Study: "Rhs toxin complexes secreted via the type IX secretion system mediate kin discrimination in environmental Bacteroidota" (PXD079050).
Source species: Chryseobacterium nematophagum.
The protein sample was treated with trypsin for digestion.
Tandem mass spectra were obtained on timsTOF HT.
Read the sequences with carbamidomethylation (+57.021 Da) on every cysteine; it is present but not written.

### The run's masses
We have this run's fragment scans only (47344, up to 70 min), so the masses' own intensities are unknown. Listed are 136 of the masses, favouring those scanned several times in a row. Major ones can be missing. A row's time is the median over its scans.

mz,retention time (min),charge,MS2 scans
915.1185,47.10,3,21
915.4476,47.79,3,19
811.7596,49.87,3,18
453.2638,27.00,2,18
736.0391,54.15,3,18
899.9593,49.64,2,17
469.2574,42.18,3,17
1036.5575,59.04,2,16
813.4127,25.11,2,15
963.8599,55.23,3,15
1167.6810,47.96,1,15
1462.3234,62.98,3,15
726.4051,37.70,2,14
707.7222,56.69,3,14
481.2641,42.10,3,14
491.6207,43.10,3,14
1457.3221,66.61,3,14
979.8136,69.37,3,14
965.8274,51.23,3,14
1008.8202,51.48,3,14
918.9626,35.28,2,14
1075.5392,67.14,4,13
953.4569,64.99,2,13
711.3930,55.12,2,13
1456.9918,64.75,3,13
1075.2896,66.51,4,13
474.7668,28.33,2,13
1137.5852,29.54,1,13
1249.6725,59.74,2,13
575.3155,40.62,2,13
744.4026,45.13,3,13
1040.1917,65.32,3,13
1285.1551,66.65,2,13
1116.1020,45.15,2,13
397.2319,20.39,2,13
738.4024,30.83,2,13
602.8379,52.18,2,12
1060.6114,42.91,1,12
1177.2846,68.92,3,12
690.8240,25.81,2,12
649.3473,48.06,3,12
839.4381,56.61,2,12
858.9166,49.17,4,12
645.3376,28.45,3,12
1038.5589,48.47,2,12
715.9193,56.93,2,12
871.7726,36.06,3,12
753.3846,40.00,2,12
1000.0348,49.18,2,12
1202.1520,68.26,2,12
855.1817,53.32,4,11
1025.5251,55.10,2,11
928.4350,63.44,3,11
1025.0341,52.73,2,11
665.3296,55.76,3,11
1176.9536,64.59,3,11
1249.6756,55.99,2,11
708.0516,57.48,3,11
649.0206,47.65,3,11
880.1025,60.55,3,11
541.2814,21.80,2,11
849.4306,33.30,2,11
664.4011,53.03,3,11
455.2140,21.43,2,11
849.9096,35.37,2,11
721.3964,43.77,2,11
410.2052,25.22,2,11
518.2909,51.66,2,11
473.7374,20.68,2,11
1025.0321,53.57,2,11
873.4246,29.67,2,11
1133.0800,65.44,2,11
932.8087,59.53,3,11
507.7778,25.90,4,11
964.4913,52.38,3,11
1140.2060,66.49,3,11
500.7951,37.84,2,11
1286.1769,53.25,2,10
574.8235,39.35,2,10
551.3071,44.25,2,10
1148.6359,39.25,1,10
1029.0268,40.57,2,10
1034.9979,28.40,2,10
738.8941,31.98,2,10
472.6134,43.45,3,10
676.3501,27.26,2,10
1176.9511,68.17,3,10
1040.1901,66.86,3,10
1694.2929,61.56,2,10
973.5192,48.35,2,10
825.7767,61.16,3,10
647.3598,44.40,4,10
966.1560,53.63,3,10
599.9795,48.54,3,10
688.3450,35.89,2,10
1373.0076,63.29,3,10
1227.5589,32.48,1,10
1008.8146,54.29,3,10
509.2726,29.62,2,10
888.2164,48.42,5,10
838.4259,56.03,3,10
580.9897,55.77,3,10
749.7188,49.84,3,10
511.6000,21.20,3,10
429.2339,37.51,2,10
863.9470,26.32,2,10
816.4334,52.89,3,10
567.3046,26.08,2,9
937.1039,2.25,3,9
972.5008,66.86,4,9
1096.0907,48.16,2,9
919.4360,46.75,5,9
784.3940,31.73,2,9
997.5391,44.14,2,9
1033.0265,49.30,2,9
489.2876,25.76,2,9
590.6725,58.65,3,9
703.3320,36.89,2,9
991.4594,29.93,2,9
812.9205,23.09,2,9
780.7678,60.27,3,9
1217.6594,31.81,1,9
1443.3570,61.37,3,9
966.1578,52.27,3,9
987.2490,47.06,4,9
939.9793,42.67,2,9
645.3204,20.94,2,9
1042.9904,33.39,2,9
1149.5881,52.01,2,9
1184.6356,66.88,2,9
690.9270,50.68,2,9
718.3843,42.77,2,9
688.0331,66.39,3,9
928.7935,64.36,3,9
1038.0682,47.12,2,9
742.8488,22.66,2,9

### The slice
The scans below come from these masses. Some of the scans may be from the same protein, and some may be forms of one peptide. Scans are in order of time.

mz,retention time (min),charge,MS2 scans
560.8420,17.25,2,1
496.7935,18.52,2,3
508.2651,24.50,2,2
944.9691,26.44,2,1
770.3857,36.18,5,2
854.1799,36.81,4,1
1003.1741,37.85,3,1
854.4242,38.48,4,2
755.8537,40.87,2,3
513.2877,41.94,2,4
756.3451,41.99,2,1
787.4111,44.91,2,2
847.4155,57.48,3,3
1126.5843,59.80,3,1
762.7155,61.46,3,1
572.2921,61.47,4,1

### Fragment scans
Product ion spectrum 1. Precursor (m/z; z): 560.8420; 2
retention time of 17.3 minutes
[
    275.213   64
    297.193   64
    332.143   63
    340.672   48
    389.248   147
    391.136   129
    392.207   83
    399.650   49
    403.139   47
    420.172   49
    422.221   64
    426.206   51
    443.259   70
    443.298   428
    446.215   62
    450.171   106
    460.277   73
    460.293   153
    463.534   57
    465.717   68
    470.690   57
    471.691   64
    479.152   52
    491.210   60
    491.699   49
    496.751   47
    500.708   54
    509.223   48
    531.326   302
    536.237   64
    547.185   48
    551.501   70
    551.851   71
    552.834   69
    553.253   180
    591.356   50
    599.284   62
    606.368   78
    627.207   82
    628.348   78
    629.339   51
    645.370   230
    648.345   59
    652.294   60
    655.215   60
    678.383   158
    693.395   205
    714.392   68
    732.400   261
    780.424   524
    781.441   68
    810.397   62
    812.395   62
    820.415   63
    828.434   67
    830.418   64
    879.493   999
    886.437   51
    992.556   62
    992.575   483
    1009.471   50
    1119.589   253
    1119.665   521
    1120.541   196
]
Ranking:
- KIVSSYPAKK	confident
From: DUF4270 family protein (D1632_15710, A0A3M7L9W1)
Assigned peaks: y2 (275.21), internal PAK (297.19), y4 (443.30), y5 (606.37), b6 (678.38), y6 (693.40), y7 (780.42), y8 (879.49), y9 (992.58)

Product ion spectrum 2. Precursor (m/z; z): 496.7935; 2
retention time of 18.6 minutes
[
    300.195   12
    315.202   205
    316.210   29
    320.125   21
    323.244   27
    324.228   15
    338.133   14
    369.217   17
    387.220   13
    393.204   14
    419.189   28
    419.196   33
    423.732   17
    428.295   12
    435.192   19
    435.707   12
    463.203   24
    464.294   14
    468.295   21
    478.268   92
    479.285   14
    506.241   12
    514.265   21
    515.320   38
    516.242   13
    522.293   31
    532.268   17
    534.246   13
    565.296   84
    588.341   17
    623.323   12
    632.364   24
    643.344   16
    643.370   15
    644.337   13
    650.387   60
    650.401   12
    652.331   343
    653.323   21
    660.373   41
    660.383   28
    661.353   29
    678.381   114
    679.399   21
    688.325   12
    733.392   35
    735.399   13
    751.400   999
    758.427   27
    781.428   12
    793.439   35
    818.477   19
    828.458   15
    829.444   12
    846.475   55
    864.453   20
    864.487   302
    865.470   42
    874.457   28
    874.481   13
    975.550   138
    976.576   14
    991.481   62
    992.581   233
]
Against scan 1, the neutral mass is about 128.10 Da lighter. Shared peaks include scan 1's b6. Moved by the same mass: that scan's y4 to 315.20 (y3 here), y5 to 478.27 (y4 here), y6 to 565.30 (y5 here), y7 to 652.33 (y6 here), y8 to 751.40 (y7 here).
Ranking:
- KIVSSYPAK	confident
From: DUF4270 family protein (D1632_15710, A0A3M7L9W1)
Assigned peaks: internal IVS (300.20), y3 (315.20), internal SSY-18 (320.13), b3-18 (323.24), b3-17 (324.23), internal SSY (338.13), internal SYPA (419.20), b8^2+ (423.73), b4 (428.30), y4 (478.27), b5 (515.32), y5 (565.30), a6 (650.39), y6 (652.33), b6-18 (660.37), b6-17 (661.35), b6 (678.38), y7-18 (733.39), y7 (751.40), a8 (818.48), b8-18 (828.46), b8-17 (829.44), b8 (846.48), y8 (864.49), precursor (992.58)

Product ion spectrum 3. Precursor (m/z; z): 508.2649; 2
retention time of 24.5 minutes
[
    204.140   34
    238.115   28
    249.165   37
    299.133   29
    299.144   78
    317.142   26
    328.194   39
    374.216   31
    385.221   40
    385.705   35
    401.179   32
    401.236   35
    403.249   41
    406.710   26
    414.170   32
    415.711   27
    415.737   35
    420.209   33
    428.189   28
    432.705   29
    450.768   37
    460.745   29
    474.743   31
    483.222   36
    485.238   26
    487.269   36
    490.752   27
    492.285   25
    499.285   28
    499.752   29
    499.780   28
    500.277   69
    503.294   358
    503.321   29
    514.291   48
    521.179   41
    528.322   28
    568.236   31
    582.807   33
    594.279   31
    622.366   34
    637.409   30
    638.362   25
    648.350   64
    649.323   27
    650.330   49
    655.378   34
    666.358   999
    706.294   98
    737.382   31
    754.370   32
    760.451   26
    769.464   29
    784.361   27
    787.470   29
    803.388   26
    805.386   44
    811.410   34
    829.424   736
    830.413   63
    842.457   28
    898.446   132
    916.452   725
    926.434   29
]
Ranking:
- VSYYTQVR	confident
From: DUF4270 family protein (D1632_15710, A0A3M7L9W1)
Assigned peaks: y3-17 (385.22), precursor-17^2+ (499.75), y4 (503.29), y5-18 (648.35), y5-17 (649.32), y5 (666.36), y6-18 (811.41), y6 (829.42), y7-18 (898.45), y7 (916.45)

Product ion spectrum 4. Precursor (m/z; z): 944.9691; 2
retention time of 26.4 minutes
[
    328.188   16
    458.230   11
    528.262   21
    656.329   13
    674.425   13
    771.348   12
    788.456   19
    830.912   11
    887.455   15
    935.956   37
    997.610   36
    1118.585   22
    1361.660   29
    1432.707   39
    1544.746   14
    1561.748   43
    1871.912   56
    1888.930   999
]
Ranking:
- DLVEAGADNTDNANKTLK	confident
From: DUF4270 family protein (D1632_15710, A0A3M7L9W1)
Assigned peaks: b3 (328.19), b5 (528.26), b7 (656.33), y6 (674.43), b8 (771.35), y7 (788.46), y16^2+ (830.91), y17^2+ (887.46), precursor-18^2+ (935.96), y10 (1118.59), y13 (1361.66), y14 (1432.71), y15-17 (1544.75), y15 (1561.75), precursor (1888.93)

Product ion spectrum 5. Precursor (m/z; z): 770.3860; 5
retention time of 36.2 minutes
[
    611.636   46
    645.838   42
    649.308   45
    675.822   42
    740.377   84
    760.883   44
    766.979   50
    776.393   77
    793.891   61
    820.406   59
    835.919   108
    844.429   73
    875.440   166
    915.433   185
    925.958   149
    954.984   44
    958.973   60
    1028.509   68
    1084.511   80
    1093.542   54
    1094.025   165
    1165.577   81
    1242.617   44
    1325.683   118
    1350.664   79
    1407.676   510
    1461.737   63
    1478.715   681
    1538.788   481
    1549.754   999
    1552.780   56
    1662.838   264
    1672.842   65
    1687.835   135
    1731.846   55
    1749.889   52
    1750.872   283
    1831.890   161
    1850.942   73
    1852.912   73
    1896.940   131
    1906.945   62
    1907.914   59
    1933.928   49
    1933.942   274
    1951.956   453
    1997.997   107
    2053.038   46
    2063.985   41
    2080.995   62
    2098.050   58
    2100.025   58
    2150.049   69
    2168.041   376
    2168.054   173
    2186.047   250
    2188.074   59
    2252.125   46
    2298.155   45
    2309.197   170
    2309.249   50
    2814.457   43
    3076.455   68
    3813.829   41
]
Ranking:
- YDKIENGVNTRPQATYTFSLAAGNAHIGNYKYDR	fairly confident
From: DUF4270 family protein (D1632_15710, A0A3M7L9W1)
Assigned peaks: b11^2+ (645.84), b5 (649.31), y11^2+ (675.82), precursor-17^5+ (766.98), b14^2+ (793.89), b15-17^2+ (835.92), b15^2+ (844.43), y16^2+ (875.44), y7 (915.43), b16^2+ (925.96), y8 (1028.51), b19-18^2+ (1084.51), b19^2+ (1093.54), y9 (1165.58), y11 (1350.66), y12 (1407.68), y13 (1478.72), y14 (1549.75), b29^2+ (1552.78), y15 (1662.84), b15 (1687.84), y16-18 (1731.85), y16 (1749.89), y17 (1896.94), b17-18 (1933.94), b17 (1951.96), y18 (1998.00), b18-18 (2081.00), b19-18 (2168.04), b19 (2186.05)

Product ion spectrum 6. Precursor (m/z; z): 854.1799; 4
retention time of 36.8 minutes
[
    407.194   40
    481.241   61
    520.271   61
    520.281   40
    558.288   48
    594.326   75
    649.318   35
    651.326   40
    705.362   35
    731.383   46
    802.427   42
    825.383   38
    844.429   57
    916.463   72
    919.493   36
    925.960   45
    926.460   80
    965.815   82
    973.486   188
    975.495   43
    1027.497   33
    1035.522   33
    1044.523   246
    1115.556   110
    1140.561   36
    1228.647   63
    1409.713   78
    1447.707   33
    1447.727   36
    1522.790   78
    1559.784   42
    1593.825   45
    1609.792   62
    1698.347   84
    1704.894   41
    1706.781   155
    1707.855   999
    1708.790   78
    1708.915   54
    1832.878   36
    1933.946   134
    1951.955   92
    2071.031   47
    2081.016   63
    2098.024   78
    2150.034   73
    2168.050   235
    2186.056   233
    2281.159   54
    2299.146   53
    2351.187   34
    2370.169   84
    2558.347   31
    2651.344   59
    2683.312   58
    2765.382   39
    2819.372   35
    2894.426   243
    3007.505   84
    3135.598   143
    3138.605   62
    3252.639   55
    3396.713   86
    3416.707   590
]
Compared with scan 5, this peptide measures about 434.20 Da lighter. Shared peaks include scan 5's b5, b15^2+, b16^2+, b17 and b19. Shifted by that mass: scan 5's y7 to 481.24 (y4 here), y9 to 731.38 (y6 here), y11 to 916.46 (y8 here), y12 to 973.49 (y9 here), y13 to 1044.52 (y10 here).
Ranking:
- YDKIENGVNTRPQATYTFSLAAGNAHIGNYK	confident
From: DUF4270 family protein (D1632_15710, A0A3M7L9W1)
Assigned peaks: b3 (407.19), y4 (481.24), b4 (520.28), y11^2+ (558.29), y5 (594.33), b5 (649.32), b17^3+ (651.33), y6 (731.38), y7 (802.43), b15^2+ (844.43), y8 (916.46), b16^2+ (925.96), b16^2+ 13C (926.46), y9 (973.49), y10-17 (1027.50), b29^3+ (1035.52), y10 (1044.52), y11 (1115.56), y12 (1228.65), y27^2+ (1447.71), y29-17^2+ (1559.78), b16-18 (1832.88), b17-18 (1933.95), b17 (1951.96), b18-18 (2081.02), b19-18 (2168.05), b19 (2186.06), b20-18 (2281.16), b20 (2299.15), b21 (2370.17), y25 (2651.34), b25 (2683.31), y26 (2765.38), y27 (2894.43), y28 (3007.51), y29 (3135.60)

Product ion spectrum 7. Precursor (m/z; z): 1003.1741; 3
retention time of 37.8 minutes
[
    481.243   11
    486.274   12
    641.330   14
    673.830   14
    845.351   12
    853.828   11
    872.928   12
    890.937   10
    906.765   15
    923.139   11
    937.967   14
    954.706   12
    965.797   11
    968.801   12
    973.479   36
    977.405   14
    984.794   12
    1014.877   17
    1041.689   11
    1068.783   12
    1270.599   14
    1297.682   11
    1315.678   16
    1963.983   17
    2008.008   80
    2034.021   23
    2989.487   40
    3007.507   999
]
Against scan 6, this peptide measures about 406.19 Da lighter. Recurring here: scan 6's y4 and y9. Shifted by that mass, divided by the ion's charge: scan 6's b15^2+ to 641.33 (b12^2+ here), b21 to 1963.98 (b18 here).
Ranking:
- IENGVNTRPQATYTFSLAAGNAHIGNYK	tentative
From: DUF4270 family protein (D1632_15710, A0A3M7L9W1), if the peptide is right
Assigned peaks: y4 (481.24), b12^2+ (641.33), b17-18^2+ (937.97), y9 (973.48), y24^2+ (1297.68), y13 (1315.68), b18 (1963.98), precursor (3007.51)

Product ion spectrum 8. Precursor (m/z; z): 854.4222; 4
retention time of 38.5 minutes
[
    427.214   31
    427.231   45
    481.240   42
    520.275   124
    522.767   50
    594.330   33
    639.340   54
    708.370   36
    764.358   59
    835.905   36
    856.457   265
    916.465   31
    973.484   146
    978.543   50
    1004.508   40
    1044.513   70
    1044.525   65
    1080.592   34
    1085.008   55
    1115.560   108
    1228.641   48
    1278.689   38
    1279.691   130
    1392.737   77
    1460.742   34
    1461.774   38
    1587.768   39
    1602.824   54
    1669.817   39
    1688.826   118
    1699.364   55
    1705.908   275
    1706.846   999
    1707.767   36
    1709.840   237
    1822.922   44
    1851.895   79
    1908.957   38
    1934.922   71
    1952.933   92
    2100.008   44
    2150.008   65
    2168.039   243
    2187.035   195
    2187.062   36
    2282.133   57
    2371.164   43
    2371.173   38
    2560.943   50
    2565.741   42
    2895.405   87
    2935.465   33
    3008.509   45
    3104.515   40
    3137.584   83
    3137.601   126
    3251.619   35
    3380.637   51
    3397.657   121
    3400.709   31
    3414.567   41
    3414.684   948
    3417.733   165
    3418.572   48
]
Compared with scan 6, the neutral mass is about 0.97 Da heavier. Recurring here: that scan's b4, y4, y5, y8, y9, y10, y11 and y12. Moved by the same mass: scan 6's b17 to 1952.93, b19 to 2187.04, b21 to 2371.16, y27 to 2895.41, y28 to 3008.51.
Ranking:
- YDKIEN[Deamidated]GVNTRPQATYTFSLAAGNAHIGNYK	fairly confident
From: DUF4270 family protein (D1632_15710, A0A3M7L9W1)
Assigned peaks: y4 (481.24), b4 (520.28), y10^2+ (522.77), y5 (594.33), b6 (764.36), b15-18^2+ (835.91), y8 (916.47), y9 (973.48), y10 (1044.53), b19-18^2+ (1085.01), y11 (1115.56), y12 (1228.64), b14 (1587.77), b15 (1688.83), y16-17 (1709.84), b16 (1851.90), b17-18 (1934.92), b17 (1952.93), b18 (2100.01), b19 (2187.04), b20-18 (2282.13), b21 (2371.16), y27 (2895.41), y28 (3008.51), y30 (3251.62), precursor (3414.68)

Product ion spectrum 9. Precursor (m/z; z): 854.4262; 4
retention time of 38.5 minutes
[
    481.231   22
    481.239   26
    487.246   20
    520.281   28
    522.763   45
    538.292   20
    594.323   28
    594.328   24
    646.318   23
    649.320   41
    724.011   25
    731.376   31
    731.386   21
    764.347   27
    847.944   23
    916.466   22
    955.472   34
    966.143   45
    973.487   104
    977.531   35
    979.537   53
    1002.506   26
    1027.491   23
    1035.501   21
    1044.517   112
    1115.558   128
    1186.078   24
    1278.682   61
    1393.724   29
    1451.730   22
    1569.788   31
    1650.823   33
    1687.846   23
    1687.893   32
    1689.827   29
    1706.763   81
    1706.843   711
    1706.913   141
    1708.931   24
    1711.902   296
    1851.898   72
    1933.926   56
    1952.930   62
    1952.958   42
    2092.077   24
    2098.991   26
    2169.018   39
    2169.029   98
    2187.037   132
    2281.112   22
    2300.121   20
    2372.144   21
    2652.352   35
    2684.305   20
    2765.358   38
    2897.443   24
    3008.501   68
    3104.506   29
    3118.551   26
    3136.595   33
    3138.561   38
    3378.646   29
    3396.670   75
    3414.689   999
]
The same precursor as scan 8 and at about the same time. Shared peaks include scan 8's y4, y5, y8, y9, y10, y10^2+, y11 and y28.
Ranking:
- YDKIEN[Deamidated]GVNTRPQATYTFSLAAGNAHIGNYK	confident
From: DUF4270 family protein (D1632_15710, A0A3M7L9W1)
Assigned peaks: y4 (481.24), y9^2+ (487.25), b4 (520.28), y10^2+ (522.76), y5 (594.32), b11^2+ (646.32), b5 (649.32), y6 (731.39), b6 (764.35), y8 (916.47), y9 (973.49), y10-17 (1027.49), y10 (1044.52), y11 (1115.56), b21^2+ (1186.08), b14-18 (1569.79), b16 (1851.90), b17 (1952.93), b19-18 (2169.03), b19 (2187.04), b20 (2300.12), b25 (2684.31), y28 (3008.50), y29-18 (3118.55), y29 (3136.60), precursor (3414.69)

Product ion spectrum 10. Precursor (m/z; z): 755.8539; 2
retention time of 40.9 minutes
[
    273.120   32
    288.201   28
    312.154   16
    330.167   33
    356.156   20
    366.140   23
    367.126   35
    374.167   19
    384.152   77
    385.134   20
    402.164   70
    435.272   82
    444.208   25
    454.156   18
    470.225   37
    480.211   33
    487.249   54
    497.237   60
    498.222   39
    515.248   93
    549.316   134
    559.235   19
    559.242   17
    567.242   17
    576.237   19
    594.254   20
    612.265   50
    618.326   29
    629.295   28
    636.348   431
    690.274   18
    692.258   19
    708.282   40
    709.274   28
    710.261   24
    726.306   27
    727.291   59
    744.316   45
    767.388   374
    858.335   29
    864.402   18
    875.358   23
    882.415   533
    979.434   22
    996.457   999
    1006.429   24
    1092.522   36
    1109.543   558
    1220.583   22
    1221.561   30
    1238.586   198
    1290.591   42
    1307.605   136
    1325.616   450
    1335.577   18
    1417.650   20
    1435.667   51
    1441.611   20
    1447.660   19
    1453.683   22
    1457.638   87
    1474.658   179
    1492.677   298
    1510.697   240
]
Ranking:
- GQSELNDMSNFIR	confident
From: DUF4270 family protein (D1632_15710, A0A3M7L9W1)
Assigned peaks: b3 (273.12), y2 (288.20), internal SEL-18 (312.15), internal SEL (330.17), a4 (374.17), b4-18 (384.15), b4-17 (385.13), b4 (402.16), y3 (435.27), internal SELN (444.21), a5 (487.25), b5-18 (497.24), b5-17 (498.22), b5 (515.25), y4 (549.32), b6-17 (612.27), b6 (629.30), y5 (636.35), b7-18 (726.31), b7-17 (727.29), b7 (744.32), y6 (767.39), b8-17 (858.34), y7-18 (864.40), b8 (875.36), y7 (882.42), y8-17 (979.43), y8 (996.46), y9-17 (1092.52), y9 (1109.54), y10-18 (1220.58), y10-17 (1221.56), y10 (1238.59), y11-18 (1307.61), y11 (1325.62), y12-18 (1435.67), y12 (1453.68), precursor (1510.70)

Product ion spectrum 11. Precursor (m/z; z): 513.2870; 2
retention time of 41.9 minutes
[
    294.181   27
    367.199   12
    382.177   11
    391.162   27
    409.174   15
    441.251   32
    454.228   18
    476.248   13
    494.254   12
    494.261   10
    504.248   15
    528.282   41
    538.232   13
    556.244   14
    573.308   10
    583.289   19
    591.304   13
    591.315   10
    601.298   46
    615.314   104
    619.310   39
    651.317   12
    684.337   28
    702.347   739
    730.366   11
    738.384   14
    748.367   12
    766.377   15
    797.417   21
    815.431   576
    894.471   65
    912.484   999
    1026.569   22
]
Ranking:
- IPLSSSFFK	confident
From: DUF4270 family protein (D1632_15710, A0A3M7L9W1)
Assigned peaks: y2 (294.18), internal SFF (382.18), internal SSSF (409.17), y3 (441.25), y4 (528.28), y5 (615.31), internal PLSSSF (619.31), y6-18 (684.34), y6 (702.35), y7-18 (797.42), y7 (815.43), y8-18 (894.47), y8 (912.48)

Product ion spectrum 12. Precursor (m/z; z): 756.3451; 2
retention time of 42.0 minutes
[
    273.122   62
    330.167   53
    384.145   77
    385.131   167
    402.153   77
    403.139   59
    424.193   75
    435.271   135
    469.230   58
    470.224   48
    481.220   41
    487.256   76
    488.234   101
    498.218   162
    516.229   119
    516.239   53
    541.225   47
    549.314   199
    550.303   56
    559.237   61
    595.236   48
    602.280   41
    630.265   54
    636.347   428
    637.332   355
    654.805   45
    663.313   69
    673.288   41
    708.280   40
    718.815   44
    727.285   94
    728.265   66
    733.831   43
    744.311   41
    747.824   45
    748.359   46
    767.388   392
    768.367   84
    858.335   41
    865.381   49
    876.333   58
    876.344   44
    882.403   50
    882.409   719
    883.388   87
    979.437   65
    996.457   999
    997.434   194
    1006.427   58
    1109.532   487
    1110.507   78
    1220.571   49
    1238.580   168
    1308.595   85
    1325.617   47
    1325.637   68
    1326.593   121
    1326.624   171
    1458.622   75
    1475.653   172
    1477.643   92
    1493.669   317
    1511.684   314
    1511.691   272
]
Against scan 10, the neutral mass is about 0.98 Da heavier. Recurring here: scan 10's y4, y5, y6, y7, y8, y9, y10 and y11. Moved by the same mass: scan 10's b5 to 516.23, b6 to 630.27, b8 to 876.34.
Ranking:
- GQ[Deamidated]SELNDMSNFIR	fairly confident
From: DUF4270 family protein (D1632_15710, A0A3M7L9W1)
Assigned peaks: internal SEL (330.17), b4-18 (385.13), y3 (435.27), a5 (488.23), b5-18 (498.22), b5 (516.23), y4 (549.31), a6 (602.28), b6 (630.27), y5 (636.35), y11-17^2+ (654.81), y11^2+ (663.31), b7-18 (727.29), b7-17 (728.27), precursor-17^2+ (747.82), y6 (767.39), b8-18 (858.34), y7-17 (865.38), b8 (876.34), y7 (882.41), y8-17 (979.44), y8 (996.46), y9 (1109.53), y10-18 (1220.57), y10 (1238.58), y11-17 (1308.60), y11 (1325.62), precursor (1511.68)

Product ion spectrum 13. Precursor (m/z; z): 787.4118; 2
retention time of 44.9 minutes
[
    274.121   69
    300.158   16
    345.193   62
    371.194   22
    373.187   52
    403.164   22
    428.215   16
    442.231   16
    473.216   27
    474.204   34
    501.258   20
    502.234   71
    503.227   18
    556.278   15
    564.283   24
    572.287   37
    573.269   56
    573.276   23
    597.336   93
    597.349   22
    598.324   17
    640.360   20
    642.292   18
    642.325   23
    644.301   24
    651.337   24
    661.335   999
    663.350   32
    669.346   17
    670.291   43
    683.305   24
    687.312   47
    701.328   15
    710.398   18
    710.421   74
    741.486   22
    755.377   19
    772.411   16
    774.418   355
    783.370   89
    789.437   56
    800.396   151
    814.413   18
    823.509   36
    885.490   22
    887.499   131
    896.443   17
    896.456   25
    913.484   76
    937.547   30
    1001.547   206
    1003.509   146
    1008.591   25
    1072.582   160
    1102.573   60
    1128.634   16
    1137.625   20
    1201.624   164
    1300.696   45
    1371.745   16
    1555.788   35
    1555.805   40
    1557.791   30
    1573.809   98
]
Ranking:
- LCLDGIAGIYFGFK	fairly confident
From: Glycosyltransferase family 2 protein (D1632_12005, A0A3M7L8K9)
Assigned peaks: b2 (274.12), b4 (502.23), y5-17 (644.30), y5 (661.34), y6 (774.42), b8 (800.40), y7-17 (814.41), a9 (885.49), b9 (913.48), y10 (1072.58), y12 (1300.70), precursor (1573.81)

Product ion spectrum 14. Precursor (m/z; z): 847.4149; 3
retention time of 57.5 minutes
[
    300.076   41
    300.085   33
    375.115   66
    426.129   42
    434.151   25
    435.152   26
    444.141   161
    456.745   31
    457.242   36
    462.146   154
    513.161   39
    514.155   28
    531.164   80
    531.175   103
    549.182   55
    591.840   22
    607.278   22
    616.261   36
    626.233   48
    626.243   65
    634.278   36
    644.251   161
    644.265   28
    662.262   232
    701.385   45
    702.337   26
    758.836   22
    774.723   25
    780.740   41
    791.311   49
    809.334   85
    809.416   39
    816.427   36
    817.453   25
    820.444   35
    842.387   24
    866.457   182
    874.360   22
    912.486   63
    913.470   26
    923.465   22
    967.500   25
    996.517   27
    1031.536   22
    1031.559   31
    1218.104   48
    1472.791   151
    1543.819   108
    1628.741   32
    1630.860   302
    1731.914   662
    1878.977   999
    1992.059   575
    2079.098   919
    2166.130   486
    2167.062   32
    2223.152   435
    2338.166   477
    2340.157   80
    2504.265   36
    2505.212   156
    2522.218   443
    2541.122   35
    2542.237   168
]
Ranking:
- DSDGSSLFTSAAGYRIPLSSSFFK	confident
From: DUF4270 family protein (D1632_15710, A0A3M7L9W1)
Assigned peaks: b3-18 (300.09), b4 (375.12), a5 (434.15), b5-18 (444.14), y8^2+ (456.75), b5 (462.15), b6-18 (531.16), b6 (549.18), b7-18 (644.25), b7 (662.26), y12^2+ (701.39), y6 (702.34), b8-18 (791.31), b8 (809.33), y16^2+ (866.46), y8 (912.49), y18^2+ (996.52), y19-17^2+ (1031.54), y13 (1472.79), y14 (1543.82), b16 (1628.74), y15 (1630.86), y16 (1731.91), y17 (1878.98), y18 (1992.06), y19 (2079.10), y20 (2166.13), y21 (2223.15), y22 (2338.17)

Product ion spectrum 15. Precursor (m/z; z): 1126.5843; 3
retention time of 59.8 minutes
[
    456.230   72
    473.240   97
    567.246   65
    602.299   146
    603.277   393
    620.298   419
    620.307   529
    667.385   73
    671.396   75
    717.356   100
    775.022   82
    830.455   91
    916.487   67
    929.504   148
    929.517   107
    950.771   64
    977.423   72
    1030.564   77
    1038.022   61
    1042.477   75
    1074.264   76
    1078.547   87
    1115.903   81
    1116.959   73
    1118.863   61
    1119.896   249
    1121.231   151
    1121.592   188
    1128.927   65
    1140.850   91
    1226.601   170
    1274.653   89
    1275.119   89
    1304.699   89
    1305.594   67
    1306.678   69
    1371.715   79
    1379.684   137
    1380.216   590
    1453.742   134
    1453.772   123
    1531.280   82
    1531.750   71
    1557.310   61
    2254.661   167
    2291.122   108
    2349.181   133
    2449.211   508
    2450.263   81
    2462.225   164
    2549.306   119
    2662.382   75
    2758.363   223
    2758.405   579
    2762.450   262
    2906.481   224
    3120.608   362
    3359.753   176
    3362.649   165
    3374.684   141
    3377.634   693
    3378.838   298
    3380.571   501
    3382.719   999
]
Ranking:
- SGLTNFPIVTGDMNVGDNKLFLQGMGGPSIGIK	fairly confident
From: DUF4270 family protein (D1632_15710, A0A3M7L9W1)
Assigned peaks: b5 (473.24), b6-18 (602.30), b6-17 (603.28), b6 (620.31), y7 (671.40), b7 (717.36), b8 (830.46), y10 (916.49), b9 (929.50), b10 (1030.56), y25^2+ (1274.65), y13 (1304.70), b30^2+ (1531.28), y22 (2291.12), y24 (2449.21), b23 (2462.23), y27 (2758.41), y30 (3120.61)

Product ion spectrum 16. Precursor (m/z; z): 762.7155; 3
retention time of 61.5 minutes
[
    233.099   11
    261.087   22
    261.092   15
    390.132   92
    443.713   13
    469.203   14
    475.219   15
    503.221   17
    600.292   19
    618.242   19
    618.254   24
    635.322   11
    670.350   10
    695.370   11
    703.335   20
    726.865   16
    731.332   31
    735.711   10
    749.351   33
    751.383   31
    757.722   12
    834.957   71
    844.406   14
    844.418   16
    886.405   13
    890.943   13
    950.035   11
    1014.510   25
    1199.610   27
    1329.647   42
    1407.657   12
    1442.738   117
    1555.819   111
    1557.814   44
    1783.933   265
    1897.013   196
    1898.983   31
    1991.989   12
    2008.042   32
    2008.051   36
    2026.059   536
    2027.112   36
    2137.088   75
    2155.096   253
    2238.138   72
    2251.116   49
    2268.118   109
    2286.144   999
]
Ranking:
- MEELDLILESVKHDMDAAVK	confident
From: Ribosome-recycling factor (frr, A0A3M7TGY0)
Assigned peaks: a2 (233.10), b2 (261.09), b3 (390.13), y8^2+ (443.71), b4 (503.22), b5 (618.24), a6 (703.34), b6 (731.33), y7 (749.35), y15^2+ (834.96), b7 (844.42), y8 (886.41), y9 (1014.51), y12 (1329.65), y13 (1442.74), y14 (1555.82), y16 (1783.93), y17 (1897.01), y18-18 (2008.04), y18 (2026.06), y19-18 (2137.09), y19 (2155.10), precursor (2286.14)

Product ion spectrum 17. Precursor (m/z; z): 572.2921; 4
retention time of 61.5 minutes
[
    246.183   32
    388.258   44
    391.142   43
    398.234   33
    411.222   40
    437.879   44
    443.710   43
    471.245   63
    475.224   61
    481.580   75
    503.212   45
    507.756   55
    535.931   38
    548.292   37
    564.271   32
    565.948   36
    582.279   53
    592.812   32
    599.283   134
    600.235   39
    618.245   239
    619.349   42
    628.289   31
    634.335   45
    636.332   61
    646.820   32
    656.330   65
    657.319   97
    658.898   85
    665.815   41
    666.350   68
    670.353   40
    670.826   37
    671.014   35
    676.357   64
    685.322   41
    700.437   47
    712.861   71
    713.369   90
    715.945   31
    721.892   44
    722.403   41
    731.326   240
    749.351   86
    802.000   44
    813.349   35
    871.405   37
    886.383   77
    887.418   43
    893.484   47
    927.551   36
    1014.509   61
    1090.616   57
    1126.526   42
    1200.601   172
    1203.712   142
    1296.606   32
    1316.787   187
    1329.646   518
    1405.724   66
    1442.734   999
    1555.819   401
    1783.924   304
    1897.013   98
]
The same neutral mass as scan 16, at another charge and at about the same time. Shared peaks include scan 16's y7, y8^2+, y9, y12, y13, y14, y16 and y17.
Ranking:
- MEELDLILESVKHDMDAAVK	confident
From: Ribosome-recycling factor (frr, A0A3M7TGY0)
Assigned peaks: y2 (246.18), y4 (388.26), y8^2+ (443.71), internal ELDL (471.25), a4 (475.22), y13^3+ (481.58), b4 (503.21), y9^2+ (507.76), y10-18^2+ (548.29), b5-18 (600.24), b5 (618.25), y6 (634.34), y12-18^2+ (656.33), b17^3+ (657.32), y13-18^2+ (712.86), y13-17^2+ (713.37), b6 (731.33), y7 (749.35), y9 (1014.51), y11 (1200.60), y12 (1329.65), y13 (1442.73), y14 (1555.82), y16 (1783.92), y17 (1897.01)

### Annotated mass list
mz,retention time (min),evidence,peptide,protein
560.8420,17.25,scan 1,KIVSSYPAKK,DUF4270 family protein (A0A3M7L9W1)
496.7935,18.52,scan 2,KIVSSYPAK,DUF4270 family protein (A0A3M7L9W1)
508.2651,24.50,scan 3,VSYYTQVR,DUF4270 family protein (A0A3M7L9W1)
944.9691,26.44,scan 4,DLVEAGADNTDNANKTLK,DUF4270 family protein (A0A3M7L9W1)
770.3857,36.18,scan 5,YDKIENGVNTRPQATYTFSLAAGNAHIGNYKYDR,DUF4270 family protein (A0A3M7L9W1)
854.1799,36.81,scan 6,YDKIENGVNTRPQATYTFSLAAGNAHIGNYK,DUF4270 family protein (A0A3M7L9W1)
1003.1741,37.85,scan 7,IENGVNTRPQATYTFSLAAGNAHIGNYK (uncertain),"DUF4270 family protein (A0A3M7L9W1), if the peptide is right"
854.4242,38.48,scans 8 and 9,YDKIEN[Deamidated]GVNTRPQATYTFSLAAGNAHIGNYK,DUF4270 family protein (A0A3M7L9W1)
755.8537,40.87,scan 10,GQSELNDMSNFIR,DUF4270 family protein (A0A3M7L9W1)
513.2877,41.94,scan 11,IPLSSSFFK,DUF4270 family protein (A0A3M7L9W1)
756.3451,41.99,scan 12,GQ[Deamidated]SELNDMSNFIR,DUF4270 family protein (A0A3M7L9W1)
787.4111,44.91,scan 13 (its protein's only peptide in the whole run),LCLDGIAGIYFGFK,Glycosyltransferase family 2 protein (A0A3M7L8K9) (rests on one peptide)
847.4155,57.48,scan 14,DSDGSSLFTSAAGYRIPLSSSFFK,DUF4270 family protein (A0A3M7L9W1)
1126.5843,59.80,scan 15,SGLTNFPIVTGDMNVGDNKLFLQGMGGPSIGIK,DUF4270 family protein (A0A3M7L9W1)
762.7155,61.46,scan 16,MEELDLILESVKHDMDAAVK,frr
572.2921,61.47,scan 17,MEELDLILESVKHDMDAAVK,frr

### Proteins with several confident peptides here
- Scans 1, 2, 3, 4, 5, 6, 8, 9, 10, 11, 12, 14 and 15: 10 peptides of DUF4270 family protein (D1632_15710, A0A3M7L9W1). These scans cover residues 95-102, 150-159, 215-238, 246-258, 290-356 and 453-470 of its 522 residues. Scan 7 may belong here too.